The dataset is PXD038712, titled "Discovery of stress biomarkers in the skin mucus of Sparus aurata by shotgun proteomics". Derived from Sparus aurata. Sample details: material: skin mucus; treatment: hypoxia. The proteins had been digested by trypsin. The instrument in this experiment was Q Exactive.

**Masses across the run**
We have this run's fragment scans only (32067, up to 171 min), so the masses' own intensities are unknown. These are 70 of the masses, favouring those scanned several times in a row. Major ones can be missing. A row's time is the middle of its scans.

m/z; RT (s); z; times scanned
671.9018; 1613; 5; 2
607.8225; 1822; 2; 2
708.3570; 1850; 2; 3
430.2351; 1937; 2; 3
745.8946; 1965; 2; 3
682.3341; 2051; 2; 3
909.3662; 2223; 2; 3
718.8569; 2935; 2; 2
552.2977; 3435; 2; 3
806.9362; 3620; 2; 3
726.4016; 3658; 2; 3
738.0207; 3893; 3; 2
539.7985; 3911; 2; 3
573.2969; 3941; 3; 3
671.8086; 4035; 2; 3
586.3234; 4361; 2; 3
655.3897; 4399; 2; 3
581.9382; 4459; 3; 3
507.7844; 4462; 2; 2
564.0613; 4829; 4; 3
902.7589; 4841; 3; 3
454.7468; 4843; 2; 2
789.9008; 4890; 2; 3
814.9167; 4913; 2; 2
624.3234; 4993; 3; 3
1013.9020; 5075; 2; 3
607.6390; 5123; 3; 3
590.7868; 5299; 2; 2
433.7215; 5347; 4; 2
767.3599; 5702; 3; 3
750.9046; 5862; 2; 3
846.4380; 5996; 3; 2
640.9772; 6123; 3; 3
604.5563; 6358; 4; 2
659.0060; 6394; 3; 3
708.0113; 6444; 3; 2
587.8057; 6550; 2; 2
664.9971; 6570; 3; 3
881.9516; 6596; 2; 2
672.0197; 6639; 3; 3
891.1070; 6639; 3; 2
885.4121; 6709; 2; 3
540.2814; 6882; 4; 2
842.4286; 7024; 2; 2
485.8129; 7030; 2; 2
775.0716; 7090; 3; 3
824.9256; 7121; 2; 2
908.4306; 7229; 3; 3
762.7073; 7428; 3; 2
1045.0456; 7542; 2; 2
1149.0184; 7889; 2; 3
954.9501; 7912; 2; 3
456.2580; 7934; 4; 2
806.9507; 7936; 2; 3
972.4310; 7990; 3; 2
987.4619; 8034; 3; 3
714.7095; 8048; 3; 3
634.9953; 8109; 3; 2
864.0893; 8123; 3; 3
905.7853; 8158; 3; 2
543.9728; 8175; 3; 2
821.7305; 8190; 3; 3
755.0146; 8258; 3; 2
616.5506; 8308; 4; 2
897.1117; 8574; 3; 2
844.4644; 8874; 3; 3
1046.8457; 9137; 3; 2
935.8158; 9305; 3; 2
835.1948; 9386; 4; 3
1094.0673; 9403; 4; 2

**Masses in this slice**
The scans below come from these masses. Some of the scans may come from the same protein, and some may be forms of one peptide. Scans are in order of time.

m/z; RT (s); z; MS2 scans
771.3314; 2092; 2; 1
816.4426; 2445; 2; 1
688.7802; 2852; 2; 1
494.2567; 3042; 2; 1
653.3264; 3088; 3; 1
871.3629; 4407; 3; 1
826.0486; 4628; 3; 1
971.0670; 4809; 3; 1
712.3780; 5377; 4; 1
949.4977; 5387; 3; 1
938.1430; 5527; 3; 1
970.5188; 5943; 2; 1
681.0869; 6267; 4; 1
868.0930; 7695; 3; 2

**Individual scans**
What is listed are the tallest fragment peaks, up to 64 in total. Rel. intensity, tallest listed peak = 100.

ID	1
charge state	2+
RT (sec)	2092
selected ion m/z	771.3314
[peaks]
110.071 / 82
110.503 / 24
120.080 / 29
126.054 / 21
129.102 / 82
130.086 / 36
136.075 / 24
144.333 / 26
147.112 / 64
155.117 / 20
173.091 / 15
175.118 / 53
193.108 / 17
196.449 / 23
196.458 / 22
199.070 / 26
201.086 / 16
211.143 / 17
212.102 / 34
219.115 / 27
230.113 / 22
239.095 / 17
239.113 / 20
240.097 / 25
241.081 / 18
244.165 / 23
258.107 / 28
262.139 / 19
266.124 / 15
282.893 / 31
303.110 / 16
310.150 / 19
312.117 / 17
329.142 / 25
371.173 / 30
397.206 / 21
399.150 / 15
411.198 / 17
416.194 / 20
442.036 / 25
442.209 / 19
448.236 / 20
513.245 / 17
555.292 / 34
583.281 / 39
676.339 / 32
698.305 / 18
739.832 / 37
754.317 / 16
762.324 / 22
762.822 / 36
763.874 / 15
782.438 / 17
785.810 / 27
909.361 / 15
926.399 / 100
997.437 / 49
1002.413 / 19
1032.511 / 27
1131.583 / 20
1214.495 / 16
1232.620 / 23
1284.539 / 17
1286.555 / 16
Peak annotations:
y(1) 175.118
y(5) 583.281
y(6) 698.305
y(8) 926.399
y(9) 997.437
y(12) 1284.539
b(2) 258.107
b(3) 329.142
b(2)-H2O 240.097
b(2)-NH3 241.081
b(3)-NH3 312.117
b(4)-NH3 399.150
a(2) 230.113
precursor-H2O++ 762.324
immonium Y 136.075
precursor-H2O++ 13C 762.822
Match: QEASEAPMDSSYAR
Conf.: firm, 99%
Probably co-isolated: ATHTVEVNIETAEK (2+, m/z 771.39): y(1) 147.112, b(2) 173.091, b(3) 310.150, b(4) 411.198, y(4) 448.236, y(9) 1032.511, y(10) 1131.583

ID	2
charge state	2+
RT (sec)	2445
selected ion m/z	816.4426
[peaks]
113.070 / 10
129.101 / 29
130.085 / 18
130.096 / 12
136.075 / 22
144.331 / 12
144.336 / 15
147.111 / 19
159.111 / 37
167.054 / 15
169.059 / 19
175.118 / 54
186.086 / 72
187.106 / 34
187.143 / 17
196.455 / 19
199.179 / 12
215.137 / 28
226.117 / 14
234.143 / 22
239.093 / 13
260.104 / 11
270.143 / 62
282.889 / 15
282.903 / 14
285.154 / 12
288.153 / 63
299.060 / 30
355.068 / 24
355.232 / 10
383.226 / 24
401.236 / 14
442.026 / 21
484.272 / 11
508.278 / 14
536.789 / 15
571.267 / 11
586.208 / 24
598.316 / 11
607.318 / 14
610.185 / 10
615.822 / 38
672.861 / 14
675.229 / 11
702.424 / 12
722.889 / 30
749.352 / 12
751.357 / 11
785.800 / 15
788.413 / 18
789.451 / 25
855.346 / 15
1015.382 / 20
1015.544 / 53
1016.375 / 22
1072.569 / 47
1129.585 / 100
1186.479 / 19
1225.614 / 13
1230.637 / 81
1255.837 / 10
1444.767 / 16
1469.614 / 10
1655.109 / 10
Peak annotations:
y(1) 175.118
y(6) 702.424
y(7) 789.451
y(9) 1015.544
y(9)++ 508.278
y(10) 1072.569
y(10)++ 536.789
y(11) 1129.585
y(12) 1230.637
y(12)++ 615.822
y(14) 1444.767
y(14)++ 722.889
b(2) 187.106
b(3) 288.153
b(4) 401.236
y(12)-NH3++ 607.318
b(3)-H2O 270.143
b(4)-H2O 383.226
b(5)-H2O 484.272
b(7)-H2O 598.316
a(2) 159.111
int TL-CO 187.143
int TL 215.137
Match: SVTLTGGPESIQSAKR selected as M+1
Conf.: firm, 99%

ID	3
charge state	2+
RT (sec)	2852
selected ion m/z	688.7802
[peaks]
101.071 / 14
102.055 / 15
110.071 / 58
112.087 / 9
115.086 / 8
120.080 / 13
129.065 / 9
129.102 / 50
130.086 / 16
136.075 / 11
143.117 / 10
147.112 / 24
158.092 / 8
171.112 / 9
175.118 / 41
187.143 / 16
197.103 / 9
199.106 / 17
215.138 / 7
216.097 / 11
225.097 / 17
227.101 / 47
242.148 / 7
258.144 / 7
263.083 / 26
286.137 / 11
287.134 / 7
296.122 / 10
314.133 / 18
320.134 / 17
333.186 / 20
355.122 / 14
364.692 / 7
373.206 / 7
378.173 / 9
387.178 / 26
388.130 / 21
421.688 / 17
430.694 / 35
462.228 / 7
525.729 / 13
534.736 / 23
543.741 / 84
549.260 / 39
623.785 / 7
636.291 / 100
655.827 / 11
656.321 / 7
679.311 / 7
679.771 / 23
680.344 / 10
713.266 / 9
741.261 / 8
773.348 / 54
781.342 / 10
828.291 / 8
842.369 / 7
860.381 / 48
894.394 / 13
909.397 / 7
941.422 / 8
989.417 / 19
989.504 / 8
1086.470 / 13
Peak annotations:
y(1) 175.118
y(3) 333.186
y(4) 462.228
y(5) 549.260
y(6) 636.291
y(7) 773.348
y(7)++ 387.178
y(8) 860.381
y(8)++ 430.694
y(9) 989.417
y(10) 1086.470
y(10)++ 543.741
b(3) 388.130
b(6) 741.261
b(7) 828.291
y(1)-NH3 158.092
y(7)-H2O++ 378.173
y(8)-H2O 842.369
y(8)-H2O++ 421.688
y(10)-H2O++ 534.736
a(2) 263.083
a(6) 713.266
precursor-H2O++ 679.771
int SH-CO 197.103
int PE-CO 199.106
int SH 225.097
int PE 227.101
int PES-H2O 296.122
int PES 314.133
immonium E 102.055
immonium H 110.071
immonium R-NH3 112.087
immonium F 120.080
Match: C(pyrocam)FPESHSSEASR
Conf.: fair, 75%

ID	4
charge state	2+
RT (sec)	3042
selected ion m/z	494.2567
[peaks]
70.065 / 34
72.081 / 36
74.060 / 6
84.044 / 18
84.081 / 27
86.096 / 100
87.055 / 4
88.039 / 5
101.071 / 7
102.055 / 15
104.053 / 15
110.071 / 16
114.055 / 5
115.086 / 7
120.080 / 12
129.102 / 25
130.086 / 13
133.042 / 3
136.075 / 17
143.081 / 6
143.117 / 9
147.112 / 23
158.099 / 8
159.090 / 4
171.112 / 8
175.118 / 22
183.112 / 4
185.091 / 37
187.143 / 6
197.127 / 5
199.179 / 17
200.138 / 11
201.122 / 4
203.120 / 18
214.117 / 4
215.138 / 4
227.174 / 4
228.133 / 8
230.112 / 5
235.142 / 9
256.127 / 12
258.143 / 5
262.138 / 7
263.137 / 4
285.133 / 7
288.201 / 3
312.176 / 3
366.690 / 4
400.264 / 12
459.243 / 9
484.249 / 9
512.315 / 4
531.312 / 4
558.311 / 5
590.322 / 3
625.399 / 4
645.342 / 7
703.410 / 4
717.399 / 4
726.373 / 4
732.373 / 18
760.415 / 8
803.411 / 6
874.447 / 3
Peak annotations:
y(1) 175.118
y(2) 312.176
y(3) 459.243
y(4) 558.311
y(5) 645.342
y(6) 732.373
y(6)++ 366.690
y(7) 803.411
y(8) 874.447
b(1) 114.055
b(2) 185.091
b(3) 256.127
a(3) 228.133
int AAS 230.112
immonium V 72.081
immonium H 110.071
immonium F 120.080
Match: (ac)-AAASSVFHR
Conf.: good, 90%

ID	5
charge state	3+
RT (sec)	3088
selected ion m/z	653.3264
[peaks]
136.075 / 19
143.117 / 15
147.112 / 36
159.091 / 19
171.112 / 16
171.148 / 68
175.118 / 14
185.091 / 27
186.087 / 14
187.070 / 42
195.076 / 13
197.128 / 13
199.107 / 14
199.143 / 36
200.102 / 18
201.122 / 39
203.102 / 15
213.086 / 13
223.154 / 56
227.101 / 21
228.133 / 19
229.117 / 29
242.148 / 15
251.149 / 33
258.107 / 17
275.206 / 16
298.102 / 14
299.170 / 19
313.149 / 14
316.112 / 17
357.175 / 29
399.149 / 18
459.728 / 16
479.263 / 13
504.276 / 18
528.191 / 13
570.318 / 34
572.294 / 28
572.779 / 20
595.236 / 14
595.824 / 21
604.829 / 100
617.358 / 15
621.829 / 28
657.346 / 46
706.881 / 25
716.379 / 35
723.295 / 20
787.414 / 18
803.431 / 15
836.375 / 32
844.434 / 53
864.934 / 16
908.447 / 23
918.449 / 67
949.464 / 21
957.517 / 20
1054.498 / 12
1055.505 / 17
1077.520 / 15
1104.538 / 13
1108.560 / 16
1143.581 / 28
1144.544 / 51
Peak annotations:
y(1) 147.112
y(9) 716.379
y(10) 787.414
y(11) 844.434
y(12) 957.517
y(12)++ 479.263
y(14) 1143.581
y(14)++ 572.294
y(15)++ 621.829
y(16)++ 657.346
y(17)++ 706.881
b(2)-H2O 213.086
b(4)-H2O 399.149
b(5)-H2O 528.191
a(2) 203.102
int GAG 186.087
int AVG 228.133
int LGA 242.148
int GEE-H2O 298.102
int LGAG 299.170
int GEE 316.112
int AVGE 357.175
Match: ETGEEVAVGELGAGGGGAGGRK
Conf.: good, 90%

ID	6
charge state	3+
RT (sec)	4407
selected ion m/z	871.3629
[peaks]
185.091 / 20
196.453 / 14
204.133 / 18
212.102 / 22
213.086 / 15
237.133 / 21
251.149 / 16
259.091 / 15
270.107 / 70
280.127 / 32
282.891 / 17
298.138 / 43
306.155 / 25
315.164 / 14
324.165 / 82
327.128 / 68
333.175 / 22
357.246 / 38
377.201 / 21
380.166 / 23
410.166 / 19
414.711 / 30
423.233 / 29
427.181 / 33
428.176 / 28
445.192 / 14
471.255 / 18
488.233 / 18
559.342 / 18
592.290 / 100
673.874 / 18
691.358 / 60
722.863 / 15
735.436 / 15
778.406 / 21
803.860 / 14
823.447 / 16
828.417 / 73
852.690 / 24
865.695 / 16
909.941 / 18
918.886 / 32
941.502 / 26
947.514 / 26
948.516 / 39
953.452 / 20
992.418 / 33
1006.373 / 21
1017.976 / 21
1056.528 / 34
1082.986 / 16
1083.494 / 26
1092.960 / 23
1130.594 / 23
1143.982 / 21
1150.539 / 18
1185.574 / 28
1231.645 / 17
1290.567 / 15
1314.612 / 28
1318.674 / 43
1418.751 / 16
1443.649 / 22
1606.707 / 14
Peak annotations:
y(3) 377.201
y(5) 592.290
y(6) 691.358
y(7) 828.417
y(7)++ 414.711
y(8) 941.502
y(8)++ 471.255
y(9) 1056.528
y(10) 1185.574
y(11) 1314.612
y(12) 1443.649
y(13) 1606.707
y(13)++ 803.860
y(15)++ 918.886
y(16)++ 992.418
y(18)++ 1092.960
b(3) 212.102
b(4) 327.128
b(5) 428.176
b(10) 1006.373
y(4)-NH3 488.233
b(5)-H2O 410.166
precursor-NH3+++ 865.695
int HV 237.133
int IH 251.149
int EE 259.091
int PGD 270.107
int HVS-H2O 306.155
int VSQ 315.164
int HVS 324.165
Match: GPGDTSNFDDYEEEDIHVSQTEK
Conf.: good, 90%

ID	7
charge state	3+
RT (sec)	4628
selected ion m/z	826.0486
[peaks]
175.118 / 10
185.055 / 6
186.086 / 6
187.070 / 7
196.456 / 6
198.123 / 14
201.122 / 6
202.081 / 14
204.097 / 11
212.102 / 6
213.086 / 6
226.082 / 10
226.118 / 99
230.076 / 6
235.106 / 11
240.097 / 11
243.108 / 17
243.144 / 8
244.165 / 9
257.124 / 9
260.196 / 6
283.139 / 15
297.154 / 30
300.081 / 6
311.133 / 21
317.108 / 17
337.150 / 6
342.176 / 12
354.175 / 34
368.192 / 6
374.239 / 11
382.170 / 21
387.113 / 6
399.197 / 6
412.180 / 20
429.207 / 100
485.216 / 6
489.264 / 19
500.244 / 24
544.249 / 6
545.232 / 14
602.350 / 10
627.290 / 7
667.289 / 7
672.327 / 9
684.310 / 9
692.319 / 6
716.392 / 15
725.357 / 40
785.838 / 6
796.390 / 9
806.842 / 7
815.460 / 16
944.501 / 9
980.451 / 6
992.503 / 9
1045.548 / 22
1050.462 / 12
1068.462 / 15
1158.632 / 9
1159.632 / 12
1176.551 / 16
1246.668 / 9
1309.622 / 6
Peak annotations:
y(2) 204.097
y(4) 429.207
y(5) 500.244
y(7) 725.357
y(8) 796.390
b(2) 257.124
b(4) 399.197
b(10) 1068.462
y(2)-H2O 186.086
y(2)-NH3 187.070
y(4)-NH3 412.180
b(2)-NH3 240.097
b(3)-NH3 311.133
b(4)-NH3 382.170
b(5)-H2O 544.249
b(5)-NH3 545.232
b(10)-H2O 1050.462
int ANP 283.139
int APQ 297.154
int PQQ 354.175
int AAPQ 368.192
int PQQM 485.216
Match: QQAAYYGTANPQQMGAAPQAPQGQ
Conf.: good, 90%

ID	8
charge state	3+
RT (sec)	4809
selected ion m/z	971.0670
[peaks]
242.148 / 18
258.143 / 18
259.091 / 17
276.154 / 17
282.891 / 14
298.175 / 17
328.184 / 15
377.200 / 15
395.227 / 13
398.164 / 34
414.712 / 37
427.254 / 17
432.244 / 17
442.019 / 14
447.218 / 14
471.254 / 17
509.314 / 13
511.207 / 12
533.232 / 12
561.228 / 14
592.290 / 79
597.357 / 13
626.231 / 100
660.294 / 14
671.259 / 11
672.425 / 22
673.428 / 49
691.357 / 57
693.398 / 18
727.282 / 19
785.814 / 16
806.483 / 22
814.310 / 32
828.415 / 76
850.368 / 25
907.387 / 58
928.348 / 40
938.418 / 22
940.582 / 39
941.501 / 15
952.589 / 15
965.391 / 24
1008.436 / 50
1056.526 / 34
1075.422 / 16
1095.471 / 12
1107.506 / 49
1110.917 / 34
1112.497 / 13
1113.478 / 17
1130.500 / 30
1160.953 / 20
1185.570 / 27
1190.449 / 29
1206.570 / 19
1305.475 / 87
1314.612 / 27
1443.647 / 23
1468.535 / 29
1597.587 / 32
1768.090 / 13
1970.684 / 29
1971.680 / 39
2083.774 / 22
Relative to scan 6, this peptide measures about 299.11 Da heavier. Recurring here: scan 6's y(7), y(7)++, y(8), y(8)++, y(9), y(10), y(11) and y(12). Shifted by that mass: that scan's b(3) to 511.207 (b(5) here), b(4) to 626.231 (b(6) here), b(5) to 727.282 (b(7) here), b(10) to 1305.475 (b(12) here).
Peak annotations:
y(2) 276.154
y(3) 377.200
y(5) 592.290
y(6) 691.357
y(7) 828.415
y(7)++ 414.712
y(8) 941.501
y(8)++ 471.254
y(9) 1056.526
y(10) 1185.570
y(11) 1314.612
y(12) 1443.647
b(5) 511.207
b(6) 626.231
b(7) 727.282
b(8) 814.310
b(9) 928.348
b(10) 1075.422
b(11) 1190.449
b(12) 1305.475
b(13) 1468.535
b(14) 1597.587
b(17) 1970.684
b(18) 2083.774
b(19)++ 1110.917
y(2)-H2O 258.143
precursor-NH3+++ 965.391
int EE 259.091
b(17) 13C 1971.680
Match: C(pyrocam)RGPGDTSNFDDYEEEDIHVSQTEK
Conf.: fair, 70%

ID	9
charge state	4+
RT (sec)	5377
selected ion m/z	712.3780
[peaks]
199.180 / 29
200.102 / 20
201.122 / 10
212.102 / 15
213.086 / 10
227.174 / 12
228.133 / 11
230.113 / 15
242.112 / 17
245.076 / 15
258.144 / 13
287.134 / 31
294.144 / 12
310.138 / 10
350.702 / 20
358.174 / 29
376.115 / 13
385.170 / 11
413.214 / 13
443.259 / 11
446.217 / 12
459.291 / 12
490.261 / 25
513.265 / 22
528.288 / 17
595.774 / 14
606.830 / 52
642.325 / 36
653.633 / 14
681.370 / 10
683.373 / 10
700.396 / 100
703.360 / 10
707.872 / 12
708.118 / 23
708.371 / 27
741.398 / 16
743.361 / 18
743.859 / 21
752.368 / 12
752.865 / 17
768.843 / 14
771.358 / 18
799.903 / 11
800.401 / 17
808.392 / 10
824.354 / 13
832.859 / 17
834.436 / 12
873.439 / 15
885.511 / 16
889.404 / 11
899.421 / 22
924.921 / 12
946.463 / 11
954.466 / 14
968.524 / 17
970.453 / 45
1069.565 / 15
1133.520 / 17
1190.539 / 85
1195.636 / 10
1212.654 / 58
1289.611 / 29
Peak annotations:
y(4) 490.261
y(6) 700.396
y(6)++ 350.702
y(8) 885.511
y(8)++ 443.259
y(11) 1212.654
y(11)++ 606.830
b(2) 230.113
y(2)-NH3 258.144
y(6)-NH3 683.373
b(2)-H2O 212.102
b(2)-NH3 213.086
b(8)-H2O++ 446.217
b(13)-H2O++ 752.368
b(13)-NH3++ 752.865
precursor-H2O++++ 707.872
precursor-NH3++++ 708.118
int PTEG 385.170
int PTEGK 513.265
precursor-NH3++++ 13C 708.371
Match: QTVQDTVHIFQHSIPTEGKPITNQK
Conf.: good, 90%
Probably co-isolated: SAQAIEDMVGYAQETQHEK (3+, m/z 712.33): b(3) 287.134, b(4) 358.174, y(3) 413.214, y(6) 771.358, y(7) 899.421, y(8) 970.453, y(9) 1133.520, y(10) 1190.539, y(11) 1289.611

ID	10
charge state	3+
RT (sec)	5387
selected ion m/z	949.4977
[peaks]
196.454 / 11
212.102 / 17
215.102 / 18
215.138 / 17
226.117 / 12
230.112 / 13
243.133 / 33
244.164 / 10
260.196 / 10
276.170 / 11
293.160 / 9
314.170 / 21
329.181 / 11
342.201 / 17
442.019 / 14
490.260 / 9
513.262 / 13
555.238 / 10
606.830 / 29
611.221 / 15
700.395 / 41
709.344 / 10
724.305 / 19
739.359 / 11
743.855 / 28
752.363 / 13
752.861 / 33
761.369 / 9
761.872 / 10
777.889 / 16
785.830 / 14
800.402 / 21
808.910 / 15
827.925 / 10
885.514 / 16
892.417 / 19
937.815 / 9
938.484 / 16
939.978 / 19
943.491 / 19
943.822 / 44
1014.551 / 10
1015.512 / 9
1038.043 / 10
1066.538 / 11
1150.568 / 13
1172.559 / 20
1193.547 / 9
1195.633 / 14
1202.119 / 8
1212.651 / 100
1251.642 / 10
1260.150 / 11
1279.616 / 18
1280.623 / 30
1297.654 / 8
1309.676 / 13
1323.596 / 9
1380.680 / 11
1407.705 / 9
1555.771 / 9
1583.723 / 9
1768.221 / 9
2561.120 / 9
The same neutral mass as scan 9, in a different charge state and at about the same time. Recurring here: scan 9's b(2), y(4), y(6), y(8), y(11) and y(11)++.
Peak annotations:
y(4) 490.260
y(6) 700.395
y(8) 885.514
y(9) 1014.551
y(11) 1212.651
y(11)++ 606.830
y(18)++ 1038.043
b(2) 230.112
b(3) 329.181
b(11) 1297.654
b(13)++ 761.369
b(2)-H2O 212.102
b(5)-NH3 555.238
b(8)-NH3 892.417
b(11)-NH3 1280.623
b(12)-NH3++ 709.344
b(13)-H2O++ 752.363
b(13)-NH3++ 752.861
b(14)-H2O++ 808.910
precursor-H2O+++ 943.491
precursor-NH3+++ 943.822
int IT 215.138
int PTEGK 513.262
b(13)++ 13C 761.872
Match: QTVQDTVHIFQHSIPTEGKPITNQK
Conf.: good, 90%

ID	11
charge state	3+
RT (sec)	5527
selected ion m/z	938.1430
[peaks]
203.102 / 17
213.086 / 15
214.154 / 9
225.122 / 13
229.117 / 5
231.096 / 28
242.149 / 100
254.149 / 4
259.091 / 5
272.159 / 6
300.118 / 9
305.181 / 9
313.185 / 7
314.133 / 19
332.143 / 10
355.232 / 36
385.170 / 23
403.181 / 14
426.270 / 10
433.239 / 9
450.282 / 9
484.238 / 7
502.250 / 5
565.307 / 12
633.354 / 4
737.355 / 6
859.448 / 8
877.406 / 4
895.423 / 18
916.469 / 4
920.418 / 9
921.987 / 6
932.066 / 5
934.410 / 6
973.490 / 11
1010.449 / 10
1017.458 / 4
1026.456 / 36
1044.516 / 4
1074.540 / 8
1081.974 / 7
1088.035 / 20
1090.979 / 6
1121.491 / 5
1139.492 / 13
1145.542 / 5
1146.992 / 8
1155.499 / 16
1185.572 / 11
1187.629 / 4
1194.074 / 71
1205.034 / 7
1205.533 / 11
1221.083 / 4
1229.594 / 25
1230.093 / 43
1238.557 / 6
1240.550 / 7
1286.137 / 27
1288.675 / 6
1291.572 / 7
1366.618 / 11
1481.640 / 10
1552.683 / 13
Peak annotations:
y(3) 305.181
y(4) 433.239
y(6) 633.354
y(8) 859.448
y(9) 916.469
y(10) 973.490
y(11) 1074.540
y(12) 1187.629
y(13) 1288.675
y(18)++ 921.987
y(21)++ 1044.516
y(22)++ 1088.035
y(23)++ 1145.542
y(24)++ 1194.074
y(25)++ 1229.594
y(26)++ 1286.137
b(2) 242.149
b(3) 355.232
b(4) 426.270
y(24)-NH3++ 1185.572
y(25)-NH3++ 1221.083
b(2)-NH3 225.122
a(2) 214.154
int PD 213.086
int LTG-H2O 254.149
int LTG 272.159
int PDS 300.118
int QIA 313.185
int PES 314.133
y(25)++ 13C 1230.093
Match: IQIAPDSGGMPDRSVTLTGGPESIQSAK
Conf.: firm, 99%

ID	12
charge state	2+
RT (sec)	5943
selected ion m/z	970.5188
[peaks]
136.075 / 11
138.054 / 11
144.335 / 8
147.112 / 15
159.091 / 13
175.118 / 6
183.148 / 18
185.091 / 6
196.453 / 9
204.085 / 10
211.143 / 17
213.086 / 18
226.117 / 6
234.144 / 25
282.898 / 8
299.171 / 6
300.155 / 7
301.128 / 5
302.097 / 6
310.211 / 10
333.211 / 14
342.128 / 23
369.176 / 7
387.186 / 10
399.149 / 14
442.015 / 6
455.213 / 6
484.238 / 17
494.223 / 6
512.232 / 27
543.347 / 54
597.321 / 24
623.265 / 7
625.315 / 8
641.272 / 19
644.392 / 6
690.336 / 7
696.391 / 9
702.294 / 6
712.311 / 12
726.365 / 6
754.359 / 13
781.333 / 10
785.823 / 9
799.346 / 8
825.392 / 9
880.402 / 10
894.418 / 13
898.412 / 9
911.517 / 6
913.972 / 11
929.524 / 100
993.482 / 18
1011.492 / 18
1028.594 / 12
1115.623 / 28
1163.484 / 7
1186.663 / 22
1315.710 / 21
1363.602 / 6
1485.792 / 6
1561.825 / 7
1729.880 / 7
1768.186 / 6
Peak annotations:
y(1) 147.112
y(2) 234.144
y(3) 333.211
y(5) 543.347
y(6) 644.392
y(9) 929.524
y(10) 1028.594
y(11) 1115.623
y(12) 1186.663
y(13) 1315.710
y(17) 1729.880
y(18)++ 913.972
b(2) 211.143
b(4) 455.213
b(5) 512.232
b(6) 625.315
b(7) 754.359
b(8) 825.392
b(10) 1011.492
y(9)-H2O 911.517
b(5)-H2O 494.223
b(9)-H2O 894.418
b(10)-H2O 993.482
a(2) 183.148
a(5) 484.238
a(6) 597.321
a(7) 726.365
int PS 185.091
int PD 213.086
int EGL 300.155
int DEG 302.097
int PLV 310.211
int PDE 342.128
int EASV 387.186
int PDEG 399.149
int PDEGLE 641.272
Match: IPDEGLEASVPSTTPLVSK
Conf.: firm, 99%

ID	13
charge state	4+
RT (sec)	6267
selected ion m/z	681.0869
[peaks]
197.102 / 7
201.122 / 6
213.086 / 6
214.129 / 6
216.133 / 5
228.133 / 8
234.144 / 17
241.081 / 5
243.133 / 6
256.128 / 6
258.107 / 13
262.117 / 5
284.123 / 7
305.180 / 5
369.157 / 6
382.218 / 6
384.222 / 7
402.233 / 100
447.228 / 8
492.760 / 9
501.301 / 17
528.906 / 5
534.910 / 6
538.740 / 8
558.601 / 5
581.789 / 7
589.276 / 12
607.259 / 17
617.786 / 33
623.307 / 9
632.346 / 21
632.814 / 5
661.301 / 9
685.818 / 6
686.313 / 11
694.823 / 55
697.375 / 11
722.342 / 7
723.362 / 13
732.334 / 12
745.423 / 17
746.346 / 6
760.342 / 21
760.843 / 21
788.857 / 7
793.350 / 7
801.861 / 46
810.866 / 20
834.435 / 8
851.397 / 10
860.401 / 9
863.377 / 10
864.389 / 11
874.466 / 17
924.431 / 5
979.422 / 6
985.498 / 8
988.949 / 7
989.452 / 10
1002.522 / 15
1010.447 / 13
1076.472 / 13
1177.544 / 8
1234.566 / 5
Peak annotations:
y(2) 234.144
y(3) 305.180
y(4) 402.233
y(5) 501.301
y(6) 632.346
y(7) 745.423
y(8) 874.466
y(9) 1002.522
b(2) 214.129
b(4) 382.218
b(7) 697.375
b(8) 834.435
b(11) 1177.544
b(11)++ 589.276
b(12) 1234.566
b(12)++ 617.786
b(14)++ 694.823
b(15)++ 760.342
b(16)++ 810.866
b(17)++ 860.401
b(18)++ 924.431
b(19)++ 988.949
y(2)-H2O 216.133
y(4)-H2O 384.222
y(9)-NH3 985.498
y(9)-H2O++ 492.760
b(2)-NH3 197.102
b(14)-H2O++ 685.818
b(14)-NH3++ 686.313
b(16)-H2O++ 801.861
b(17)-H2O++ 851.397
int TV 201.122
int VQ 228.133
int EI 243.133
int PAS 256.128
int QE 258.107
b(15)++ 13C 760.843
b(19)++ 13C 989.452
Match: GRPAPAFHNNDGPGMTVQEIMVPASK
Conf.: firm, 99%

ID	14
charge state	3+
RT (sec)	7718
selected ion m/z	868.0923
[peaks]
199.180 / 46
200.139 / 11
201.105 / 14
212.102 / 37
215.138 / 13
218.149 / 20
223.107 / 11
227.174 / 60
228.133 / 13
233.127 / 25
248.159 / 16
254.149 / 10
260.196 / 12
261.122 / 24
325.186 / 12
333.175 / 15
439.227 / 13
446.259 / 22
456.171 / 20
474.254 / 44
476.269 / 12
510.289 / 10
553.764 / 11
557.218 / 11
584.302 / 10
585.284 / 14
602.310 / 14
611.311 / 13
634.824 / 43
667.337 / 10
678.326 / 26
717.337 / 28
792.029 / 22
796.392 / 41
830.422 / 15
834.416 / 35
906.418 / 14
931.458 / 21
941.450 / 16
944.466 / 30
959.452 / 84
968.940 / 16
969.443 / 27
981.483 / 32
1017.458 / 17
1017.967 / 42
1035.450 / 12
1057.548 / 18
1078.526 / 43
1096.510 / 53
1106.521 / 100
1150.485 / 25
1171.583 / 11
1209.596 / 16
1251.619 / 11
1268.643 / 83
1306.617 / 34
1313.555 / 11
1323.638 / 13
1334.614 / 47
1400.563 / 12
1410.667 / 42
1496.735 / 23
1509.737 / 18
Peak annotations:
y(2) 248.159
y(4) 474.254
y(5) 602.310
y(6) 717.337
y(7) 830.422
y(8) 944.466
y(9) 1057.548
y(10) 1171.583
y(11) 1268.643
y(11)++ 634.824
y(13) 1496.735
b(5) 611.311
b(8) 796.392
b(9) 959.452
b(10) 1106.521
b(10)++ 553.764
b(12) 1334.614
y(5)-H2O 584.302
y(5)-NH3 585.284
y(11)-NH3 1251.619
b(9)-H2O 941.450
a(9) 931.458
a(10) 1078.526
a(12) 1306.617
int NL-CO 200.139
int PN 212.102
int NL 228.133
int PNL 325.186
int PNLN 439.227
int PNLNID 667.337
Match: RPLEDAGGYFPMPNLNIDQPETK
Conf.: firm, 99%
Probably co-isolated: LGTITPDGADVYSYDEDDMVLDAK (3+, m/z 868.39): y(2) 218.149, y(3) 333.175, y(4) 446.259, y(8) 906.418, y(10) 1150.485, y(11) 1313.555

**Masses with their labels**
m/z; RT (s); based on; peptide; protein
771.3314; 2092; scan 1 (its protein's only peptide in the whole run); QEASEAPMDSSYAR; MRTFB (rests on one peptide)
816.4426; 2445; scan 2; SVTLTGGPESIQSAKR selected as M+1; FUBP1
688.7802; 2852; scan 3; C(pyrocam)FPESHSSEASR (uncertain); BLMH, if the peptide is right
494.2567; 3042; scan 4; (ac)-AAASSVFHR; CCDC93
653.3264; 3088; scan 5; ETGEEVAVGELGAGGGGAGGRK; BRD3
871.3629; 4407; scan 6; GPGDTSNFDDYEEEDIHVSQTEK; prkacba
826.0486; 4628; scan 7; QQAAYYGTANPQQMGAAPQAPQGQ; FUBP1
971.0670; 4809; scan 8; C(pyrocam)RGPGDTSNFDDYEEEDIHVSQTEK (uncertain); prkacba, if the peptide is right
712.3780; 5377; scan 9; QTVQDTVHIFQHSIPTEGKPITNQK; BLMH
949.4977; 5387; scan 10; QTVQDTVHIFQHSIPTEGKPITNQK; BLMH
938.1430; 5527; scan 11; IQIAPDSGGMPDRSVTLTGGPESIQSAK; FUBP1
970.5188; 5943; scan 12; IPDEGLEASVPSTTPLVSK; BRD3
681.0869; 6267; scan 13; GRPAPAFHNNDGPGMTVQEIMVPASK; FUBP1
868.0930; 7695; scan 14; RPLEDAGGYFPMPNLNIDQPETK; FUBP1

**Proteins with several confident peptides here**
- Scans 2, 7, 11, 13 and 14: 5 peptides of Far upstream element (FUSE) binding protein 1 (FUBP1, A0A671VBD4). These scans cover residues 56-78, 132-160, 169-194 and 656-679 of its 679 residues.
- Scans 5 and 12: 2 peptides of Bromodomain containing 3 (BRD3, A0A671TN89). These scans cover residues 251-272 and 383-401 of its 650 residues.